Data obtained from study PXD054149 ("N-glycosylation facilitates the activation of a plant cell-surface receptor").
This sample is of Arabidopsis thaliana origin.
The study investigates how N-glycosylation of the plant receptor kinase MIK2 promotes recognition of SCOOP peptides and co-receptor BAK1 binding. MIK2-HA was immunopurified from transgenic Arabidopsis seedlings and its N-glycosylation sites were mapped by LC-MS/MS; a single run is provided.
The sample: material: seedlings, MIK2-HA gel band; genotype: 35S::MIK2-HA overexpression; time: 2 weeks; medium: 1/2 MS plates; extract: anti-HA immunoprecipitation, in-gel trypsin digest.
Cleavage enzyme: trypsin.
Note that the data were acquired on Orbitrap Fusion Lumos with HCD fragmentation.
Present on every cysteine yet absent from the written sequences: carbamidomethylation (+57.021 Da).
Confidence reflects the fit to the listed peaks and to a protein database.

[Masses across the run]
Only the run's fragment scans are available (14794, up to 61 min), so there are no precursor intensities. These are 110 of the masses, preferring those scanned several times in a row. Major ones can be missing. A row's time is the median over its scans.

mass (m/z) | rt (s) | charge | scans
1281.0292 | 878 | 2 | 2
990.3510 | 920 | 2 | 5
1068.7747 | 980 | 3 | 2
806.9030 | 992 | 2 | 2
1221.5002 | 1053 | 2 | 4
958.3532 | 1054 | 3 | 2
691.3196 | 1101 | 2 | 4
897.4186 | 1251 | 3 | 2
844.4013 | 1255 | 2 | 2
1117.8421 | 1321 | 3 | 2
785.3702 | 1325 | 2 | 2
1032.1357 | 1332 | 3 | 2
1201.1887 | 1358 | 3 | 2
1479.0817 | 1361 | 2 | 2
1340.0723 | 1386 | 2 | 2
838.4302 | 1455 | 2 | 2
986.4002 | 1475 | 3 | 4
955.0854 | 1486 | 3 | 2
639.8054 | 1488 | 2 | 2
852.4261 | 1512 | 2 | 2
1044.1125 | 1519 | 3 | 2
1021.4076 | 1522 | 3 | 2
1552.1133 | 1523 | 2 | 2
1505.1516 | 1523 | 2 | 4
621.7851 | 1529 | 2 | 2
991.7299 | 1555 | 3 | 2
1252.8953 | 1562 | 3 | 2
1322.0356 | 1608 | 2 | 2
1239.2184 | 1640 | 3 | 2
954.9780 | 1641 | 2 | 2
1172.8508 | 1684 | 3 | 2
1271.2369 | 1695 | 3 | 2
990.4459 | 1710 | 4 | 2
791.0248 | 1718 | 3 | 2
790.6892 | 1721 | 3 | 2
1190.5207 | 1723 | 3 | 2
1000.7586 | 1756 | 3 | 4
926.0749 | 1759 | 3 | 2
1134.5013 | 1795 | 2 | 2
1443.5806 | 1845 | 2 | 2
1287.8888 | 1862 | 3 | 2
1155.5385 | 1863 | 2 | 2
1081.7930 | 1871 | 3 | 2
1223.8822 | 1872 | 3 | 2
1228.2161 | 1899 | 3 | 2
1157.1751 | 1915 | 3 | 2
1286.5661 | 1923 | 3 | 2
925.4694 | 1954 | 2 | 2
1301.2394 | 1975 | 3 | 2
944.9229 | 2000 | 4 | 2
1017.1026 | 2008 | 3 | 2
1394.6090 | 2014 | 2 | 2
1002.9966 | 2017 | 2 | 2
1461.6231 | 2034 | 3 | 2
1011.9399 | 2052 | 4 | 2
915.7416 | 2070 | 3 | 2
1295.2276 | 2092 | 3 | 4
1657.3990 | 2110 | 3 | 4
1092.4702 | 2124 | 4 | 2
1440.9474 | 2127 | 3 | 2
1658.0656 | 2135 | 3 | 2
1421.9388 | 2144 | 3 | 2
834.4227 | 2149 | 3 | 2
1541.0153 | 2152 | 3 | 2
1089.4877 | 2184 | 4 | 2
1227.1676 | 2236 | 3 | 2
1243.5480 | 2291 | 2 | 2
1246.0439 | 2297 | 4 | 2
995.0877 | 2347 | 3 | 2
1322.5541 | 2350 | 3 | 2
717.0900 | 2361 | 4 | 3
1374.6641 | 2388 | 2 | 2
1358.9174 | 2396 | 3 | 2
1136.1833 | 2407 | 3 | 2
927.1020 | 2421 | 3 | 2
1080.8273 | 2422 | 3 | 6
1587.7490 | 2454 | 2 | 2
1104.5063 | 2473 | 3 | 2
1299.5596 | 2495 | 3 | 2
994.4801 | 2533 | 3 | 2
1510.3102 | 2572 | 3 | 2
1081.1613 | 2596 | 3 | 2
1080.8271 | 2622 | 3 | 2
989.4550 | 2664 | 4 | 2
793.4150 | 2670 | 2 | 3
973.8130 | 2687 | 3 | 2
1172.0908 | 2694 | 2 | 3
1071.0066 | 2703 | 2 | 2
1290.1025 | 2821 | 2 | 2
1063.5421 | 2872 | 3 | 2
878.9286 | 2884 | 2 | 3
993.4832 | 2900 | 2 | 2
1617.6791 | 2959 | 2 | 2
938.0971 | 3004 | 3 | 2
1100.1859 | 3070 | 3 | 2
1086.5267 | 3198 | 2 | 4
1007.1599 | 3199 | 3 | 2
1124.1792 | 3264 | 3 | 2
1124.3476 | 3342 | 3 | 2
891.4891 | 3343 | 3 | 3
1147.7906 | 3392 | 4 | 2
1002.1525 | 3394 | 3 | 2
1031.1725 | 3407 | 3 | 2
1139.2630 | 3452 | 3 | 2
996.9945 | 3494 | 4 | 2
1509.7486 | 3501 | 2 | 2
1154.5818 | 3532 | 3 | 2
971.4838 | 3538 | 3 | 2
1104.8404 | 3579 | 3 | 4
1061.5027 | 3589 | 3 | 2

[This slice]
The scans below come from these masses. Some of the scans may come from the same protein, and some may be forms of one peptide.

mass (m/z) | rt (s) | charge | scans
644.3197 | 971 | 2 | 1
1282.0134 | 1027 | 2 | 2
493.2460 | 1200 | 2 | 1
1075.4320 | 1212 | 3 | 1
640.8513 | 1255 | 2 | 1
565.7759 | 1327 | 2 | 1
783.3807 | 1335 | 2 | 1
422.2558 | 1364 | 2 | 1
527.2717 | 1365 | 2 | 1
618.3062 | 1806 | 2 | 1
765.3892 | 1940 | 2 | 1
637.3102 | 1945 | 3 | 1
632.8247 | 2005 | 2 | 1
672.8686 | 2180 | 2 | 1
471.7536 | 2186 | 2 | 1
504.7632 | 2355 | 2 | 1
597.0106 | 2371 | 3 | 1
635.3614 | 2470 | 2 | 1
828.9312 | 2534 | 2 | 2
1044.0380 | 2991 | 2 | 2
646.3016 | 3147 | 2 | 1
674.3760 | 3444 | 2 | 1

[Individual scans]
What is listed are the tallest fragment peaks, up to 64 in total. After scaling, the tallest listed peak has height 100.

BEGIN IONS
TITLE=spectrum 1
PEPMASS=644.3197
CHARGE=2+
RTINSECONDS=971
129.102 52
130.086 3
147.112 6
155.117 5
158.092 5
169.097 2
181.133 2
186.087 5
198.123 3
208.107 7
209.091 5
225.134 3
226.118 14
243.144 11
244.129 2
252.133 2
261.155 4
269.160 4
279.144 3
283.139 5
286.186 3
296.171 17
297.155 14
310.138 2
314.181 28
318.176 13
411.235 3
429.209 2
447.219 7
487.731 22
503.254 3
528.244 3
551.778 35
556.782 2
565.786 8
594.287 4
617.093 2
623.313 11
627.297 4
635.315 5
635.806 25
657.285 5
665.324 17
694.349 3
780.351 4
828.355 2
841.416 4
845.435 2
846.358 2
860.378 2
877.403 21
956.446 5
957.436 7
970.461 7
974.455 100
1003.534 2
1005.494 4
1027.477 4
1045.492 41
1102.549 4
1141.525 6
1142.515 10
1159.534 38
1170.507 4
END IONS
Rank 1: none found

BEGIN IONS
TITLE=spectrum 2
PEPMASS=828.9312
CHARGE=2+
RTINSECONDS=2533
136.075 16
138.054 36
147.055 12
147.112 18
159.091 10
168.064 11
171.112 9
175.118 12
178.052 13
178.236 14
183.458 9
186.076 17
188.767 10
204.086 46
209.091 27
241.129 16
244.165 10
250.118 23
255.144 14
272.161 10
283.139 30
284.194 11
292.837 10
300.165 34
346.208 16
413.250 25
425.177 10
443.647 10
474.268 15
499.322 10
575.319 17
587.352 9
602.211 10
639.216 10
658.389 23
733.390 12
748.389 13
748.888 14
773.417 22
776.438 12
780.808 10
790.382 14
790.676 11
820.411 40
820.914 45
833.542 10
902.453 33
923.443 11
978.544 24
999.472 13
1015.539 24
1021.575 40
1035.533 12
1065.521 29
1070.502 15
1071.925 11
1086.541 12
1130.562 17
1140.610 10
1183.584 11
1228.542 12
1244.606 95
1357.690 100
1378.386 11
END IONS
Rank 1: none found

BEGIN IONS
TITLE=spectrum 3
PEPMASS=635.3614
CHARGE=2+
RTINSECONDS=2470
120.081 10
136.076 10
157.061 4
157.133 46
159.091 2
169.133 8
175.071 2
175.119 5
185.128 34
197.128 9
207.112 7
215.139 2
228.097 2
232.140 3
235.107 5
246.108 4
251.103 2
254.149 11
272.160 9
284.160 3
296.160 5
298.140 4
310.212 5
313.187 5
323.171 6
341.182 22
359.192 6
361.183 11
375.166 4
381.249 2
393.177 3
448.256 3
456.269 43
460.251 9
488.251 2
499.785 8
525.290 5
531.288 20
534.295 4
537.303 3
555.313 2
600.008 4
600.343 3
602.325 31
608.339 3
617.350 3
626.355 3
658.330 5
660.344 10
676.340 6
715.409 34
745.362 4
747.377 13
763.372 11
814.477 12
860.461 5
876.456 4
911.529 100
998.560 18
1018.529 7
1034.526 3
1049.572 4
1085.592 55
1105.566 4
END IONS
Rank 1: ALSSPVLAAVGER
Estimated confidence: 99%
From: Cullin-associated NEDD8-dissociated protein 1 (CAND1, Q8L5Y6)
Fragment assignments: 175.119 y1, 361.183 y3, 460.251 y4, 531.288 y5, 602.325 y6, 715.409 y7, 814.477 y8, 911.529 y9, 456.269 y9++, 998.560 y10, 499.785 y10++, 1085.592 y11, 185.128 b2, 272.160 b3, 359.192 b4, 555.313 b6, 534.295 y11-H2O++, 254.149 b3-H2O, 341.182 b4-H2O, 537.303 b6-H2O, 157.133 a2, 626.355 precursor-H2O++, 157.061 internal-SS-H2O, 169.133 internal-PV-CO, 175.071 internal-SS, 197.128 internal-PV, 284.160 internal-SPV, 310.212 internal-PVL, 381.249 internal-PVLA

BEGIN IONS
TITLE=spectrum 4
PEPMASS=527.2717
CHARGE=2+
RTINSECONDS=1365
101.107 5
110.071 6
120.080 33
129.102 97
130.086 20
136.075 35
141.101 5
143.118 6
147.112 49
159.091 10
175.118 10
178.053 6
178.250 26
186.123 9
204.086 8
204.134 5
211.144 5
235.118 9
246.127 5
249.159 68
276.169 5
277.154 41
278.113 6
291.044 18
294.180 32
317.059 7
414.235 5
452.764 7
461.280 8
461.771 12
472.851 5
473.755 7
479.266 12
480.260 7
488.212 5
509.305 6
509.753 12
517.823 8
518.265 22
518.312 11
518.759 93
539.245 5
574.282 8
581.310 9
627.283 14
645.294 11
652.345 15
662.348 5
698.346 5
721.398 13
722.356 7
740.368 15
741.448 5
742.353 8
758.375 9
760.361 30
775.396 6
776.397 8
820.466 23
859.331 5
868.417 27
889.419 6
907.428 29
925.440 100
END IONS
Rank 1: KGSEATWFK
Estimated confidence: 99%
From: ABC transporter G family member 12 (ABCG12, Q9C8K2)
Fragment assignments: 147.112 y1, 294.180 y2, 480.260 y3, 581.310 y4, 652.345 y5, 868.417 y7, 925.440 y8, 186.123 b2, 574.282 b6, 760.361 b7, 907.428 b8, 129.102 y1-H2O, 130.086 y1-NH3, 276.169 y2-H2O, 277.154 y2-NH3, 742.353 b7-H2O, 889.419 b8-H2O, 101.107 a1, 518.265 precursor-H2O++, 518.759 precursor-NH3++, 488.212 internal-EATW, 120.080 immonium F, 159.091 immonium W

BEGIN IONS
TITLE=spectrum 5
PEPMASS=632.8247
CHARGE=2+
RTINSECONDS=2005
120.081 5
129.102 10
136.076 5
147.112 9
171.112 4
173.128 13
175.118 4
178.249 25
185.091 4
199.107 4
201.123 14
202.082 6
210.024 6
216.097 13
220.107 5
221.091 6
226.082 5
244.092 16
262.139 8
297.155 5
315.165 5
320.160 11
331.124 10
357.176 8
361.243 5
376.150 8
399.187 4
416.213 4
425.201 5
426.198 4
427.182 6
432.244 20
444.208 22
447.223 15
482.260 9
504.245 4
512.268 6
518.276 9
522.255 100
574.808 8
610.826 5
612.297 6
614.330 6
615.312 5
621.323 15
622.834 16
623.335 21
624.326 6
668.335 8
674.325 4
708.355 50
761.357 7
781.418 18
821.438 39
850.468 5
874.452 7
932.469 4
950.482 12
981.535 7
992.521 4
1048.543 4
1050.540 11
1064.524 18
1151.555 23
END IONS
Rank 1: LSNELSVPYDK
Estimated confidence: 99%
From: ABC transporter G family member 35 (ABCG35, Q7PC86)
Fragment assignments: 147.112 y1, 262.139 y2, 425.201 y3, 522.255 y4, 621.323 y5, 708.355 y6, 821.438 y7, 950.482 y8, 1064.524 y9, 1151.555 y10, 201.123 b2, 315.165 b3, 444.208 b4, 129.102 y1-H2O, 504.245 y4-H2O, 932.469 y8-H2O, 297.155 b3-H2O, 426.198 b4-H2O, 427.182 b4-NH3, 173.128 a2, 416.213 a4, 202.082 internal-SN, 216.097 internal-NE-CO, 226.082 internal-NE-H2O, 244.092 internal-NE, 331.124 internal-SNE, 357.176 internal-NEL, 376.150 internal-PYD, 447.223 internal-SVPY, 136.076 immonium Y

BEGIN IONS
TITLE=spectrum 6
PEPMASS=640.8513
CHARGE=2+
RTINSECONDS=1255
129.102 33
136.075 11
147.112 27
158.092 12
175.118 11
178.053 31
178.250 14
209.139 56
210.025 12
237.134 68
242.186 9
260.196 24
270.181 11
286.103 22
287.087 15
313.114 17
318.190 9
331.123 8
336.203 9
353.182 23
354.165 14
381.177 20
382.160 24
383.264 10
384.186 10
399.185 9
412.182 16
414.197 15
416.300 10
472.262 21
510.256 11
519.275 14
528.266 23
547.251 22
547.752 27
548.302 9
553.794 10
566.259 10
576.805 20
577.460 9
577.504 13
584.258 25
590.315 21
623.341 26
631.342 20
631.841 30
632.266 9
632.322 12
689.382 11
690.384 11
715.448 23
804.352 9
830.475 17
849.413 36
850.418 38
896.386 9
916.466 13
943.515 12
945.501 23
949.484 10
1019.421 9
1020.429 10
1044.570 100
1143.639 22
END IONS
Rank 1: HVVDDGLELRK
Estimated confidence: 99%
From: Cullin-associated NEDD8-dissociated protein 1 (CAND1, Q8L5Y6)
Fragment assignments: 147.112 y1, 416.300 y3, 715.448 y6, 830.475 y7, 945.501 y8, 1044.570 y9, 1143.639 y10, 237.134 b2, 336.203 b3, 566.259 b5, 129.102 y1-H2O, 318.190 b3-H2O, 209.139 a2, 631.841 precursor-H2O++

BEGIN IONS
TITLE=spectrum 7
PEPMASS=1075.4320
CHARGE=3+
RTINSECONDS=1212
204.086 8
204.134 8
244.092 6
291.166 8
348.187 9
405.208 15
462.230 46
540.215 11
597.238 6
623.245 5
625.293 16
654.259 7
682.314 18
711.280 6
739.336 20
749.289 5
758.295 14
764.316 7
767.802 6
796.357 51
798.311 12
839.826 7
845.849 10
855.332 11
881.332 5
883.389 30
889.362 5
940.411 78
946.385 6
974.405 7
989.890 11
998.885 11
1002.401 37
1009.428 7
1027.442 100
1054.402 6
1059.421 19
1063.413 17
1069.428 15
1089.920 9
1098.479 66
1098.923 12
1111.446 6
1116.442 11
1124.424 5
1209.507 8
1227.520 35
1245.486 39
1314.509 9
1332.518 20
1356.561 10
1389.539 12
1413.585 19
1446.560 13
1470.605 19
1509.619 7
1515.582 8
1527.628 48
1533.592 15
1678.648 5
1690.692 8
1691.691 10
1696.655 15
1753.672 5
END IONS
Rank 1: unidentified
Several fragments fit a peptide of similar m/z: GGSGGSHGGGSGFGGESGGSYGGGEEASGSGGGYGGGSGK/3 at m/z 1075.10, with 204.134 y2, 291.166 y3, 348.187 y4, 405.208 y5, 462.230 y6, 540.215 b7, 597.238 b8, 625.293 y7, 654.259 b9, 682.314 y8, 711.280 b10, 739.336 y9, 796.357 y10, 798.311 b11, 855.332 b12, 883.389 y11, 940.411 y12, 1002.401 b13, 1027.442 y13, 1059.421 b14, 1098.479 y14, 1116.442 b15, 1227.520 y15, 1245.486 b16, 1332.518 b17, 1356.561 y16, 1389.539 b18, 1413.585 y17, 1446.560 b19, 1470.605 y18, 1527.628 y19, 1533.592 b20, 1690.692 y20, 1696.655 b21, 1753.672 b22

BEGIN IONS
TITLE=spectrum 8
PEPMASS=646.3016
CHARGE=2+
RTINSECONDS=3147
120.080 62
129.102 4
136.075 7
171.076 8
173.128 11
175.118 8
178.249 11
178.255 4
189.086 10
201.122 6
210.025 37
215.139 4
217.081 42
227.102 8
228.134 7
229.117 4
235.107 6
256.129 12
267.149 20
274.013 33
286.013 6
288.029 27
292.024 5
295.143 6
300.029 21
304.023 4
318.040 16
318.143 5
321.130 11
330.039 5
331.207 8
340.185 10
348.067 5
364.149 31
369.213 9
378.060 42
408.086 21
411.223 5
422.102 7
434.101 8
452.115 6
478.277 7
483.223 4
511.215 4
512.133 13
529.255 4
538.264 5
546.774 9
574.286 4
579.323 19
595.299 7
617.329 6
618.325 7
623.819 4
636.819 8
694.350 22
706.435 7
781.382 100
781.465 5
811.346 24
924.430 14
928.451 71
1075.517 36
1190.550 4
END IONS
Rank 1: TDFFSDTFGVR
Estimated confidence: 99%
From: ATPase 2, plasma membrane-type (AHA2, P19456)
Fragment assignments: 175.118 y1, 331.207 y3, 478.277 y4, 579.323 y5, 694.350 y6, 781.382 y7, 928.451 y8, 1075.517 y9, 538.264 y9++, 1190.550 y10, 217.081 b2, 364.149 b3, 511.215 b4, 529.255 y9-H2O++, 189.086 a2, 483.223 a4, 235.107 internal-FS, 267.149 internal-FF-CO, 295.143 internal-FF, 120.080 immonium F

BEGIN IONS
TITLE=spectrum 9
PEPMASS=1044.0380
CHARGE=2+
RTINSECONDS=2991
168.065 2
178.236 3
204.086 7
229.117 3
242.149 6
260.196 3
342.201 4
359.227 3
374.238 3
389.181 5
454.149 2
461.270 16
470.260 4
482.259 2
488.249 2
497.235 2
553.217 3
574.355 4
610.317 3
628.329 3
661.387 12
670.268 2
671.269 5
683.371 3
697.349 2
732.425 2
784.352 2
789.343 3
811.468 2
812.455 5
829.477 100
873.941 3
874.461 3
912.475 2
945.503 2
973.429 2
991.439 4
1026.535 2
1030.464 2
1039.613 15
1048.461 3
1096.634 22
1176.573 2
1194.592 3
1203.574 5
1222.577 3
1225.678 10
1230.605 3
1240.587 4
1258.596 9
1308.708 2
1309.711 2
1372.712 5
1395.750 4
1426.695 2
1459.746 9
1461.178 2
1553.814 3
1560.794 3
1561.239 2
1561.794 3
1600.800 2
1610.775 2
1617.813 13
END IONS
Rank 1: LDLQGTSM[+15.9949]EGPIPASISNLK
Estimated confidence: 99%
From: Probable LRR receptor-like serine/threonine-protein kinase At1g53440 (At1g53440, C0LGG9)
Fragment assignments: 260.196 y2, 374.238 y3, 461.270 y4, 574.355 y5, 661.387 y6, 732.425 y7, 829.477 y8, 1039.613 y10, 1096.634 y11, 1225.678 y12, 1372.712 y13, 1459.746 y14, 1560.794 y15, 1617.813 y16, 229.117 b2, 342.201 b3, 470.260 b4, 628.329 b6, 991.439 b9, 1048.461 b10, 1258.596 b12, 1426.695 b14, 811.468 y8-H2O, 812.455 y8-NH3, 1308.708 y13-CH4SO, 1395.750 y14-CH4SO, 1553.814 y16-CH4SO, 1600.800 y16-NH3, 610.317 b6-H2O, 697.349 b7-H2O, 973.429 b9-H2O, 1194.592 b12-CH4SO, 1240.587 b12-H2O, 1230.605 a12, 242.149 internal-LQ, 1309.711 y13-CH4SO iso1, 1561.794 y15 iso1

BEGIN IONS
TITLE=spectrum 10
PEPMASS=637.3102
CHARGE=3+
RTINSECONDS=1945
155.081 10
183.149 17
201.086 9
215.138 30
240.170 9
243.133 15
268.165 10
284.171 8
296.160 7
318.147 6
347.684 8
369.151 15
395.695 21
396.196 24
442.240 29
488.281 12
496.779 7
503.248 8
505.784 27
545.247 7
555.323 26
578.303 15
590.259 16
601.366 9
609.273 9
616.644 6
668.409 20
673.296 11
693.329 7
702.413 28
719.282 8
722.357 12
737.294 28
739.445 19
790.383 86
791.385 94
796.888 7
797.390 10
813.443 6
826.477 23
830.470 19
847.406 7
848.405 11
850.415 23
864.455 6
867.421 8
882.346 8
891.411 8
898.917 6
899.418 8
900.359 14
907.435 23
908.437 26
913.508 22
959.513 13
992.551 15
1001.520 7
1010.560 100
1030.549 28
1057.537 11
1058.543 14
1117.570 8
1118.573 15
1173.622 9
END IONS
Rank 1: LGM[+15.9949]GTNM[+15.9949]YPSSALLGTHK
Estimated confidence: 99%
From: ATPase 2, plasma membrane-type (AHA2, P19456)
Fragment assignments: 284.171 y2, 442.240 y4, 555.323 y5, 668.409 y6, 739.445 y7, 826.477 y8, 913.508 y9, 1010.560 y10, 505.784 y10++, 1173.622 y11, 796.888 y15++, 898.917 y17++, 318.147 b3, 590.259 b6, 737.294 b7, 900.359 b8, 992.551 y10-H2O, 496.779 y10-H2O++, 673.296 b7-CH4SO, 719.282 b7-H2O, 882.346 b8-H2O, 797.390 y15++ iso1, 899.418 y17++ iso1

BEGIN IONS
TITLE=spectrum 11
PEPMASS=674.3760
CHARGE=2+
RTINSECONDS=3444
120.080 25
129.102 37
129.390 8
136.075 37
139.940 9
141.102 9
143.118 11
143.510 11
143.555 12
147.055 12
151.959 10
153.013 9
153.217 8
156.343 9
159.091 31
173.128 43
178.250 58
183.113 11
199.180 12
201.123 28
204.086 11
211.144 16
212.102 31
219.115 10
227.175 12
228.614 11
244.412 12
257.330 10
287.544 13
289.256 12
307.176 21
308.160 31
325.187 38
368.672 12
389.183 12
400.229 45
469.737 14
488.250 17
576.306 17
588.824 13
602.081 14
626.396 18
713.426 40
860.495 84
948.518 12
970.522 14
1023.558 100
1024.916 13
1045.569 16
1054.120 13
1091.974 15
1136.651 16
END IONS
Rank 1: NPLYFSLLPQR
Estimated confidence: 99%
From: Pleckstrin homology (PH) domain-containing protein (DL4605C, F4JNE2)
Fragment assignments: 400.229 y3, 626.396 y5, 713.426 y6, 860.495 y7, 1023.558 y8, 1136.651 y9, 212.102 b2, 325.187 b3, 488.250 b4, 948.518 b8, 1045.569 b9, 307.176 b3-H2O, 308.160 b3-NH3, 173.128 internal-SL-CO, 183.113 internal-SL-H2O, 199.180 internal-LL-CO, 201.123 internal-SL, 211.144 internal-PL, 227.175 internal-LL, 120.080 immonium F, 136.075 immonium Y

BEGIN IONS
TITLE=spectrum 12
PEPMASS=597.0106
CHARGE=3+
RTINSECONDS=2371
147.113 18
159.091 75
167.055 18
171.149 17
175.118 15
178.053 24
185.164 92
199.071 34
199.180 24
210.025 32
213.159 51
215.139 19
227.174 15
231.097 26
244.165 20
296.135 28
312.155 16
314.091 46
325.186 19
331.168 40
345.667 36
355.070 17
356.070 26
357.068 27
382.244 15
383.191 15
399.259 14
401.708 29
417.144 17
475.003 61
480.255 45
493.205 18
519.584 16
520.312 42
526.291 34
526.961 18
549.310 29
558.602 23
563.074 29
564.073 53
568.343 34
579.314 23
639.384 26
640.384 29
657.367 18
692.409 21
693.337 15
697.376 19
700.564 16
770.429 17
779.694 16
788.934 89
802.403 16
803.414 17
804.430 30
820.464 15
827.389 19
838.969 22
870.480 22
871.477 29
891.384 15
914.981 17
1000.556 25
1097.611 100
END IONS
Rank 1: LVLASHAPPVFHPYIK
Estimated confidence: 90%
From: Cullin-associated NEDD8-dissociated protein 1 (CAND1, Q8L5Y6)
Fragment assignments: 147.113 y1, 520.312 y4, 657.367 y5, 1000.556 y8, 1097.611 y9, 549.310 y9++, 788.934 y14++, 526.291 y14+++, 213.159 b2, 692.409 b7, 185.164 a2, 296.135 internal-ASH

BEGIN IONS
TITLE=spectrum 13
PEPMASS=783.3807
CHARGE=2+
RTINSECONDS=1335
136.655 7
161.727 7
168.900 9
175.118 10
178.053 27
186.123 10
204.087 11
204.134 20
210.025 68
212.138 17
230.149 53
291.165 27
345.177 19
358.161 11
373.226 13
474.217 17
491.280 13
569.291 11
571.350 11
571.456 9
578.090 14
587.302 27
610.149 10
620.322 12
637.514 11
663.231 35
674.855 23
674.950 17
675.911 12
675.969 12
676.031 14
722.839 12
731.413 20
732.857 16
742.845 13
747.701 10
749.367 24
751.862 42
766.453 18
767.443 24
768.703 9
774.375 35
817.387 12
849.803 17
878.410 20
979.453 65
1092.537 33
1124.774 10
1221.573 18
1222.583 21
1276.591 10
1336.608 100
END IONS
Rank 1: TKDELTEEESLSGK
Estimated confidence: 99%
From: Probable aquaporin PIP2-6 (PIP2-6, Q9ZV07)
Fragment assignments: 204.134 y2, 291.165 y3, 491.280 y5, 620.322 y6, 749.367 y7, 878.410 y8, 979.453 y9, 1092.537 y10, 1221.573 y11, 1336.608 y12, 732.857 y13++, 230.149 b2, 345.177 b3, 474.217 b4, 587.302 b5, 817.387 b7, 186.123 y2-H2O, 212.138 b2-H2O, 569.291 b5-H2O, 774.375 precursor-H2O++, 358.161 internal-DEL, 1222.583 y11 iso1

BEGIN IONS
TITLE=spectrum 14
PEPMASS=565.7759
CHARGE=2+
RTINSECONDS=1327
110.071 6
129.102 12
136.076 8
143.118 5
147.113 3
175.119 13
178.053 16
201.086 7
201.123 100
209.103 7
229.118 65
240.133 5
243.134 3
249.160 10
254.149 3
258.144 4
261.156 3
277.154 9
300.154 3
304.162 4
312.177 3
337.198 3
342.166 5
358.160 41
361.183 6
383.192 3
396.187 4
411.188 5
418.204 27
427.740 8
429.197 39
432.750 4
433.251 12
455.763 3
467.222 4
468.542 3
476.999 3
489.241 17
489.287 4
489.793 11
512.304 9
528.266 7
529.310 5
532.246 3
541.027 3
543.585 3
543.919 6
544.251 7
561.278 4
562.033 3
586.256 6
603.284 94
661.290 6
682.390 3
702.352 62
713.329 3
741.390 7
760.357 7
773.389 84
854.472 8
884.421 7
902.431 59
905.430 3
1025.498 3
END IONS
Rank 1: DLEAVNAGGER
Estimated confidence: 99%
From: ISWI chromatin-remodeling complex ATPase CHR11 (CHR11, Q8RWY3)
Fragment assignments: 175.119 y1, 304.162 y2, 361.183 y3, 418.204 y4, 489.241 y5, 603.284 y6, 702.352 y7, 773.389 y8, 902.431 y9, 229.118 b2, 358.160 b3, 429.197 b4, 528.266 b5, 586.256 y6-NH3, 884.421 y9-H2O, 411.188 b4-H2O, 201.123 a2, 201.086 internal-EA, 243.134 internal-LE, 300.154 internal-EAV

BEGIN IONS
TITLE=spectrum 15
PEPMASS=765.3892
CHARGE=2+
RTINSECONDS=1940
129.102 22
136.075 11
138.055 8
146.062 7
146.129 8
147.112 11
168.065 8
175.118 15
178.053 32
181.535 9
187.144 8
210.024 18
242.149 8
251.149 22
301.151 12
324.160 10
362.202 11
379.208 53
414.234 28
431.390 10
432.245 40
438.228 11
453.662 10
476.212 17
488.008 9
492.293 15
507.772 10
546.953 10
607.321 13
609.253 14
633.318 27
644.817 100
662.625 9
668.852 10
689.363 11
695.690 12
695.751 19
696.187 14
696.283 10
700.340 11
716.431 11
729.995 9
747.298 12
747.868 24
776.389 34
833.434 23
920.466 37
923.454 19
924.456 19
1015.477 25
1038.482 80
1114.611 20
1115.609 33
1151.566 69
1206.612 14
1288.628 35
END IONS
Rank 1: LQHLDFSGSQIER
Estimated confidence: 99%
From: Probable disease resistance protein At5g45510 (At5g45510, Q8VZC7)
Fragment assignments: 175.118 y1, 689.363 y6, 776.389 y7, 923.454 y8, 1038.482 y9, 1151.566 y10, 1288.628 y11, 644.817 y11++, 242.149 b2, 379.208 b3, 492.293 b4, 607.321 b5, 700.340 y12-NH3++, 251.149 internal-HL, 924.456 y8 iso1

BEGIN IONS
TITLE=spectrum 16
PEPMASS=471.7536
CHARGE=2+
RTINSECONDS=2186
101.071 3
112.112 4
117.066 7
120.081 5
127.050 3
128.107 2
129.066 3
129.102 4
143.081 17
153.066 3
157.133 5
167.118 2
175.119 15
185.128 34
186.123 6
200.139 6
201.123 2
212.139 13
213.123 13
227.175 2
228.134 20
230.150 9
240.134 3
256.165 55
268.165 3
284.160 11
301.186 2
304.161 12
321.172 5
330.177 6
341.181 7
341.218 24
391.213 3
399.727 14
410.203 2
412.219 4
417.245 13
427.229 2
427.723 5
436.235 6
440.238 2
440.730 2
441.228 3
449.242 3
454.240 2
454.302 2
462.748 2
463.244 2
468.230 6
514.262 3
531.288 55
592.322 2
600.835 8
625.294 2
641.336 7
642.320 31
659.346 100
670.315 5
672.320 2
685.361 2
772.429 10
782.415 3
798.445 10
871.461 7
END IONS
Rank 1: QSPVNLER
Estimated confidence: 55%
From: Bifunctional dihydrocamalexate synthase/camalexin synthase (CYP71B15, Q9LW27), if the peptide is right
Fragment assignments: 175.119 y1, 304.161 y2, 417.245 y3, 531.288 y4, 412.219 b4, 514.262 y4-NH3, 101.071 a1, 462.748 precursor-H2O++, 463.244 precursor-NH3++

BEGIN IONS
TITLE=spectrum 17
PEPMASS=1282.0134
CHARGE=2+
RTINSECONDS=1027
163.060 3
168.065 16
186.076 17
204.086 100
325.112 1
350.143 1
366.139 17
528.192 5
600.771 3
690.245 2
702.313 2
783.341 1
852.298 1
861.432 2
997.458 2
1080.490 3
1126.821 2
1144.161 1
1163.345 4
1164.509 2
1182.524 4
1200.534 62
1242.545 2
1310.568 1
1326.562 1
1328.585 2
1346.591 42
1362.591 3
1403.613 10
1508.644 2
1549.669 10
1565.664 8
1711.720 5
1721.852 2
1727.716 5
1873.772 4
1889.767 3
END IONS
Rank 1: no confident match

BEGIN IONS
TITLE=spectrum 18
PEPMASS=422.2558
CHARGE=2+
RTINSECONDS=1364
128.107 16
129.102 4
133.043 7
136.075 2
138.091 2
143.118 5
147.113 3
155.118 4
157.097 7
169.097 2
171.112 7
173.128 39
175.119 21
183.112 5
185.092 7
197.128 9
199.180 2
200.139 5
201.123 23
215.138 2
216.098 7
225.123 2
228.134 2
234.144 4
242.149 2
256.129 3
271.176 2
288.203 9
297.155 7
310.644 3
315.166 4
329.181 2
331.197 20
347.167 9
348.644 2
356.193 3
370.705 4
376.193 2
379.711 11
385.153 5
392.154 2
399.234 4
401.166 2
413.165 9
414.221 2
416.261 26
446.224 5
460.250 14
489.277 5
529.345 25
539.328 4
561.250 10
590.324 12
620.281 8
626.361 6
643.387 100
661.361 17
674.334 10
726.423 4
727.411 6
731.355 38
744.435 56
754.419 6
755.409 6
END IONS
Rank 1: VTNIQLR
Estimated confidence: 95%
From: Probable LRR receptor-like serine/threonine-protein kinase At1g53440 (At1g53440, C0LGG9)
Fragment assignments: 175.119 y1, 288.203 y2, 416.261 y3, 529.345 y4, 643.387 y5, 744.435 y6, 201.123 b2, 315.166 b3, 271.176 y2-NH3, 399.234 y3-NH3, 626.361 y5-NH3, 726.423 y6-H2O, 727.411 y6-NH3, 183.112 b2-H2O, 297.155 b3-H2O, 173.128 a2, 200.139 internal-NI-CO, 216.098 internal-TN, 228.134 internal-NI, 242.149 internal-IQ, 329.181 internal-TNI, 356.193 internal-NIQ

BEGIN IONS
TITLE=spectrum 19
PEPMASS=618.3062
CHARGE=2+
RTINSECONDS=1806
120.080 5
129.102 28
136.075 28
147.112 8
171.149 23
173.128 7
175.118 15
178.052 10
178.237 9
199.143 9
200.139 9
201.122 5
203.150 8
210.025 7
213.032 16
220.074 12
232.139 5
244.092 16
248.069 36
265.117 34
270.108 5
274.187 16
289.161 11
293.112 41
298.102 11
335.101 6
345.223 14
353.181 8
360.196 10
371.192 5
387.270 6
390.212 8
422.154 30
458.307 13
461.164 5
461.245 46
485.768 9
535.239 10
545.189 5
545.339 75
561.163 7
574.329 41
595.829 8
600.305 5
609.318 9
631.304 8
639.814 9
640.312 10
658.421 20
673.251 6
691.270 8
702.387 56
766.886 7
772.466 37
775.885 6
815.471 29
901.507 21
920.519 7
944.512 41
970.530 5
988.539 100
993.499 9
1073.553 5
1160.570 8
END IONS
Rank 1: SCSENISLAVR
Estimated confidence: 99%
From: Cullin-associated NEDD8-dissociated protein 1 (CAND1, Q8L5Y6)
Fragment assignments: 175.118 y1, 274.187 y2, 345.223 y3, 458.307 y4, 545.339 y5, 658.421 y6, 772.466 y7, 901.507 y8, 988.539 y9, 248.069 b2, 335.101 b3, 691.270 b6, 970.530 y9-H2O, 485.768 y9-H2O++, 561.163 b5-NH3, 220.074 a2

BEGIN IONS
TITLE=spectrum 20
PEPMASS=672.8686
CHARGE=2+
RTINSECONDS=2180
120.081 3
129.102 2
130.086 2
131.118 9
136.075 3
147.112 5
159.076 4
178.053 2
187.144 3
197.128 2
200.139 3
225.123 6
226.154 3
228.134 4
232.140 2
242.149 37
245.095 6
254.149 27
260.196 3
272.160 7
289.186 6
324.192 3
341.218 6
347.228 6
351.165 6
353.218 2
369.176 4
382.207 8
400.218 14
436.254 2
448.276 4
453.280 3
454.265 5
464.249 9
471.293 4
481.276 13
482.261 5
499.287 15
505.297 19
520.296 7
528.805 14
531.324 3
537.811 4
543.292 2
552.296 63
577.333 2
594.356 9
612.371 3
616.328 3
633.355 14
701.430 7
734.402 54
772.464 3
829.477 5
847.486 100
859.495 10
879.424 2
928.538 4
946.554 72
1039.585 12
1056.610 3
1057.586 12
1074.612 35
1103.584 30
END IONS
Rank 1: LQPM[+15.9949]SAGLSVIGR
Estimated confidence: 99%
From: Myosin-1 (VIII-1, Q9LHE9)
Fragment assignments: 232.140 y2, 531.324 y5, 701.430 y7, 772.464 y8, 859.495 y9, 1103.584 y11, 552.296 y11++, 616.328 y12++, 242.149 b2, 1039.585 y11-CH4SO, 520.296 y11-CH4SO++, 543.292 y11-H2O++, 225.123 b2-NH3

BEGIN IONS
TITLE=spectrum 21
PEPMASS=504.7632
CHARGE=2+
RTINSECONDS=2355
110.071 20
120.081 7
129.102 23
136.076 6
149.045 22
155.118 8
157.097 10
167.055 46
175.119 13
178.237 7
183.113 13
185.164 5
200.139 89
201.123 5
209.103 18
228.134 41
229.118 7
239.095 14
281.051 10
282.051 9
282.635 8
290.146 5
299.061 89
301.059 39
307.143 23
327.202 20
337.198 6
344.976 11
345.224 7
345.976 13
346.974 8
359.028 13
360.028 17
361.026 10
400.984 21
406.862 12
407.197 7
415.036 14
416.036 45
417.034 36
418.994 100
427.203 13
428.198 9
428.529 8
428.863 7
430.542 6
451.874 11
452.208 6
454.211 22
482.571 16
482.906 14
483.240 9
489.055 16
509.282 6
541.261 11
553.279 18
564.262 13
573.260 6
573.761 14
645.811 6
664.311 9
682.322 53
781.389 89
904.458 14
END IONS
Rank 1: NLVEVFCK
Estimated confidence: 99%
From: ATPase 2, plasma membrane-type (AHA2, P19456) (or a close relative)
Fragment assignments: 307.143 y2, 454.211 y3, 553.279 y4, 682.322 y5, 781.389 y6, 228.134 b2, 327.202 b3, 129.102 y1-H2O, 664.311 y5-H2O, 200.139 a2, 120.081 immonium F

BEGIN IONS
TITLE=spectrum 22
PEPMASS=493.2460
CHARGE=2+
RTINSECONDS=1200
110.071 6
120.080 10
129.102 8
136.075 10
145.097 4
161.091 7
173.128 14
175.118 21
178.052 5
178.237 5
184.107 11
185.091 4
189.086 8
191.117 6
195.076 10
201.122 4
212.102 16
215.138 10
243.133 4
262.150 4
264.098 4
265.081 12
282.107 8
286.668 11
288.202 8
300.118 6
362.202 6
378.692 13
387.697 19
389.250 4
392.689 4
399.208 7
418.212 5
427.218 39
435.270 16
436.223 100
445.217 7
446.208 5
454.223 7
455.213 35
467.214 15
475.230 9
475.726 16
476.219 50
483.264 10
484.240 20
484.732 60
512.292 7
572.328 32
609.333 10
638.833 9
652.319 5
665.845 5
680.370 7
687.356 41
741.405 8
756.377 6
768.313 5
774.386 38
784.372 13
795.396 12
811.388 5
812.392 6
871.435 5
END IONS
Rank 1: NPSDHFLR
Estimated confidence: 99%
From: ABC transporter G family member 12 (ABCG12, Q9C8K2) (or a close relative)
Fragment assignments: 175.118 y1, 288.202 y2, 435.270 y3, 572.328 y4, 286.668 y4++, 687.356 y5, 774.386 y6, 387.697 y6++, 871.435 y7, 436.223 y7++, 212.102 b2, 756.377 y6-H2O, 378.692 y6-H2O++, 427.218 y7-H2O++, 195.076 b2-NH3, 282.107 b3-NH3, 184.107 a2, 484.240 precursor-H2O++, 484.732 precursor-NH3++, 185.091 internal-PS, 300.118 internal-PSD, 110.071 immonium H, 120.080 immonium F

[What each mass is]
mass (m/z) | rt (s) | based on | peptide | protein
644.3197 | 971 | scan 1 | unknown | -
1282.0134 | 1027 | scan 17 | unknown | -
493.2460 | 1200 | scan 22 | NPSDHFLR | ABCG12 (or a close relative)
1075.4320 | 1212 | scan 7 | unknown | -
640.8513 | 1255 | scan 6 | HVVDDGLELRK | CAND1
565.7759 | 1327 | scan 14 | DLEAVNAGGER | CHR11
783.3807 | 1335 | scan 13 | TKDELTEEESLSGK | PIP2-6
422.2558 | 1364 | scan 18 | VTNIQLR | At1g53440
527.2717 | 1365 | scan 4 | KGSEATWFK | ABCG12
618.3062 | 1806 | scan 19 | SCSENISLAVR | CAND1
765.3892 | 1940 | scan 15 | LQHLDFSGSQIER | At5g45510
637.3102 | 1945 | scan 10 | LGM[+15.9949]GTNM[+15.9949]YPSSALLGTHK | AHA2
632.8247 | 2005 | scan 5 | LSNELSVPYDK | ABCG35
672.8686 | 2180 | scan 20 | LQPM[+15.9949]SAGLSVIGR | VIII-1
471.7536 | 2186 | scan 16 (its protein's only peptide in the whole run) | QSPVNLER (uncertain) | CYP71B15, if the peptide is right (rests on one peptide)
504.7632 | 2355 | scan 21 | NLVEVFCK | AHA2 (or a close relative)
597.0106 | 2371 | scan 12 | LVLASHAPPVFHPYIK | CAND1
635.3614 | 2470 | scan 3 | ALSSPVLAAVGER | CAND1
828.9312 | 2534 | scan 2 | unknown | -
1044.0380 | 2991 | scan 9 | LDLQGTSM[+15.9949]EGPIPASISNLK | At1g53440
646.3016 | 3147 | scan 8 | TDFFSDTFGVR | AHA2
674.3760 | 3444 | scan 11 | NPLYFSLLPQR | Pleckstrin homology (PH) domain-containing protein (F4JNE2)

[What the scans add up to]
- Scans 3, 6, 12 and 19: 4 peptides of Cullin-associated NEDD8-dissociated protein 1 (CAND1, Q8L5Y6). These scans cover residues 496-524, 717-727 and 1073-1083 of its 1219 residues.
- Scans 4 and 22: 2 peptides of ABC transporter G family member 12 (ABCG12, Q9C8K2). These scans cover residues 272-279 and 353-361 of its 687 residues. 1 of the peptides could also come from a close relative.
- Scans 8, 10 and 21: 3 peptides of ATPase 2, plasma membrane-type (AHA2, P19456). These scans cover residues 344-351, 525-542 and 734-744 of its 948 residues. 1 of the peptides could also come from a close relative.
- Scans 9 and 18: 2 peptides of Probable LRR receptor-like serine/threonine-protein kinase At1g53440 (At1g53440, C0LGG9). These scans cover residues 90-96 and 236-255 of its 1035 residues.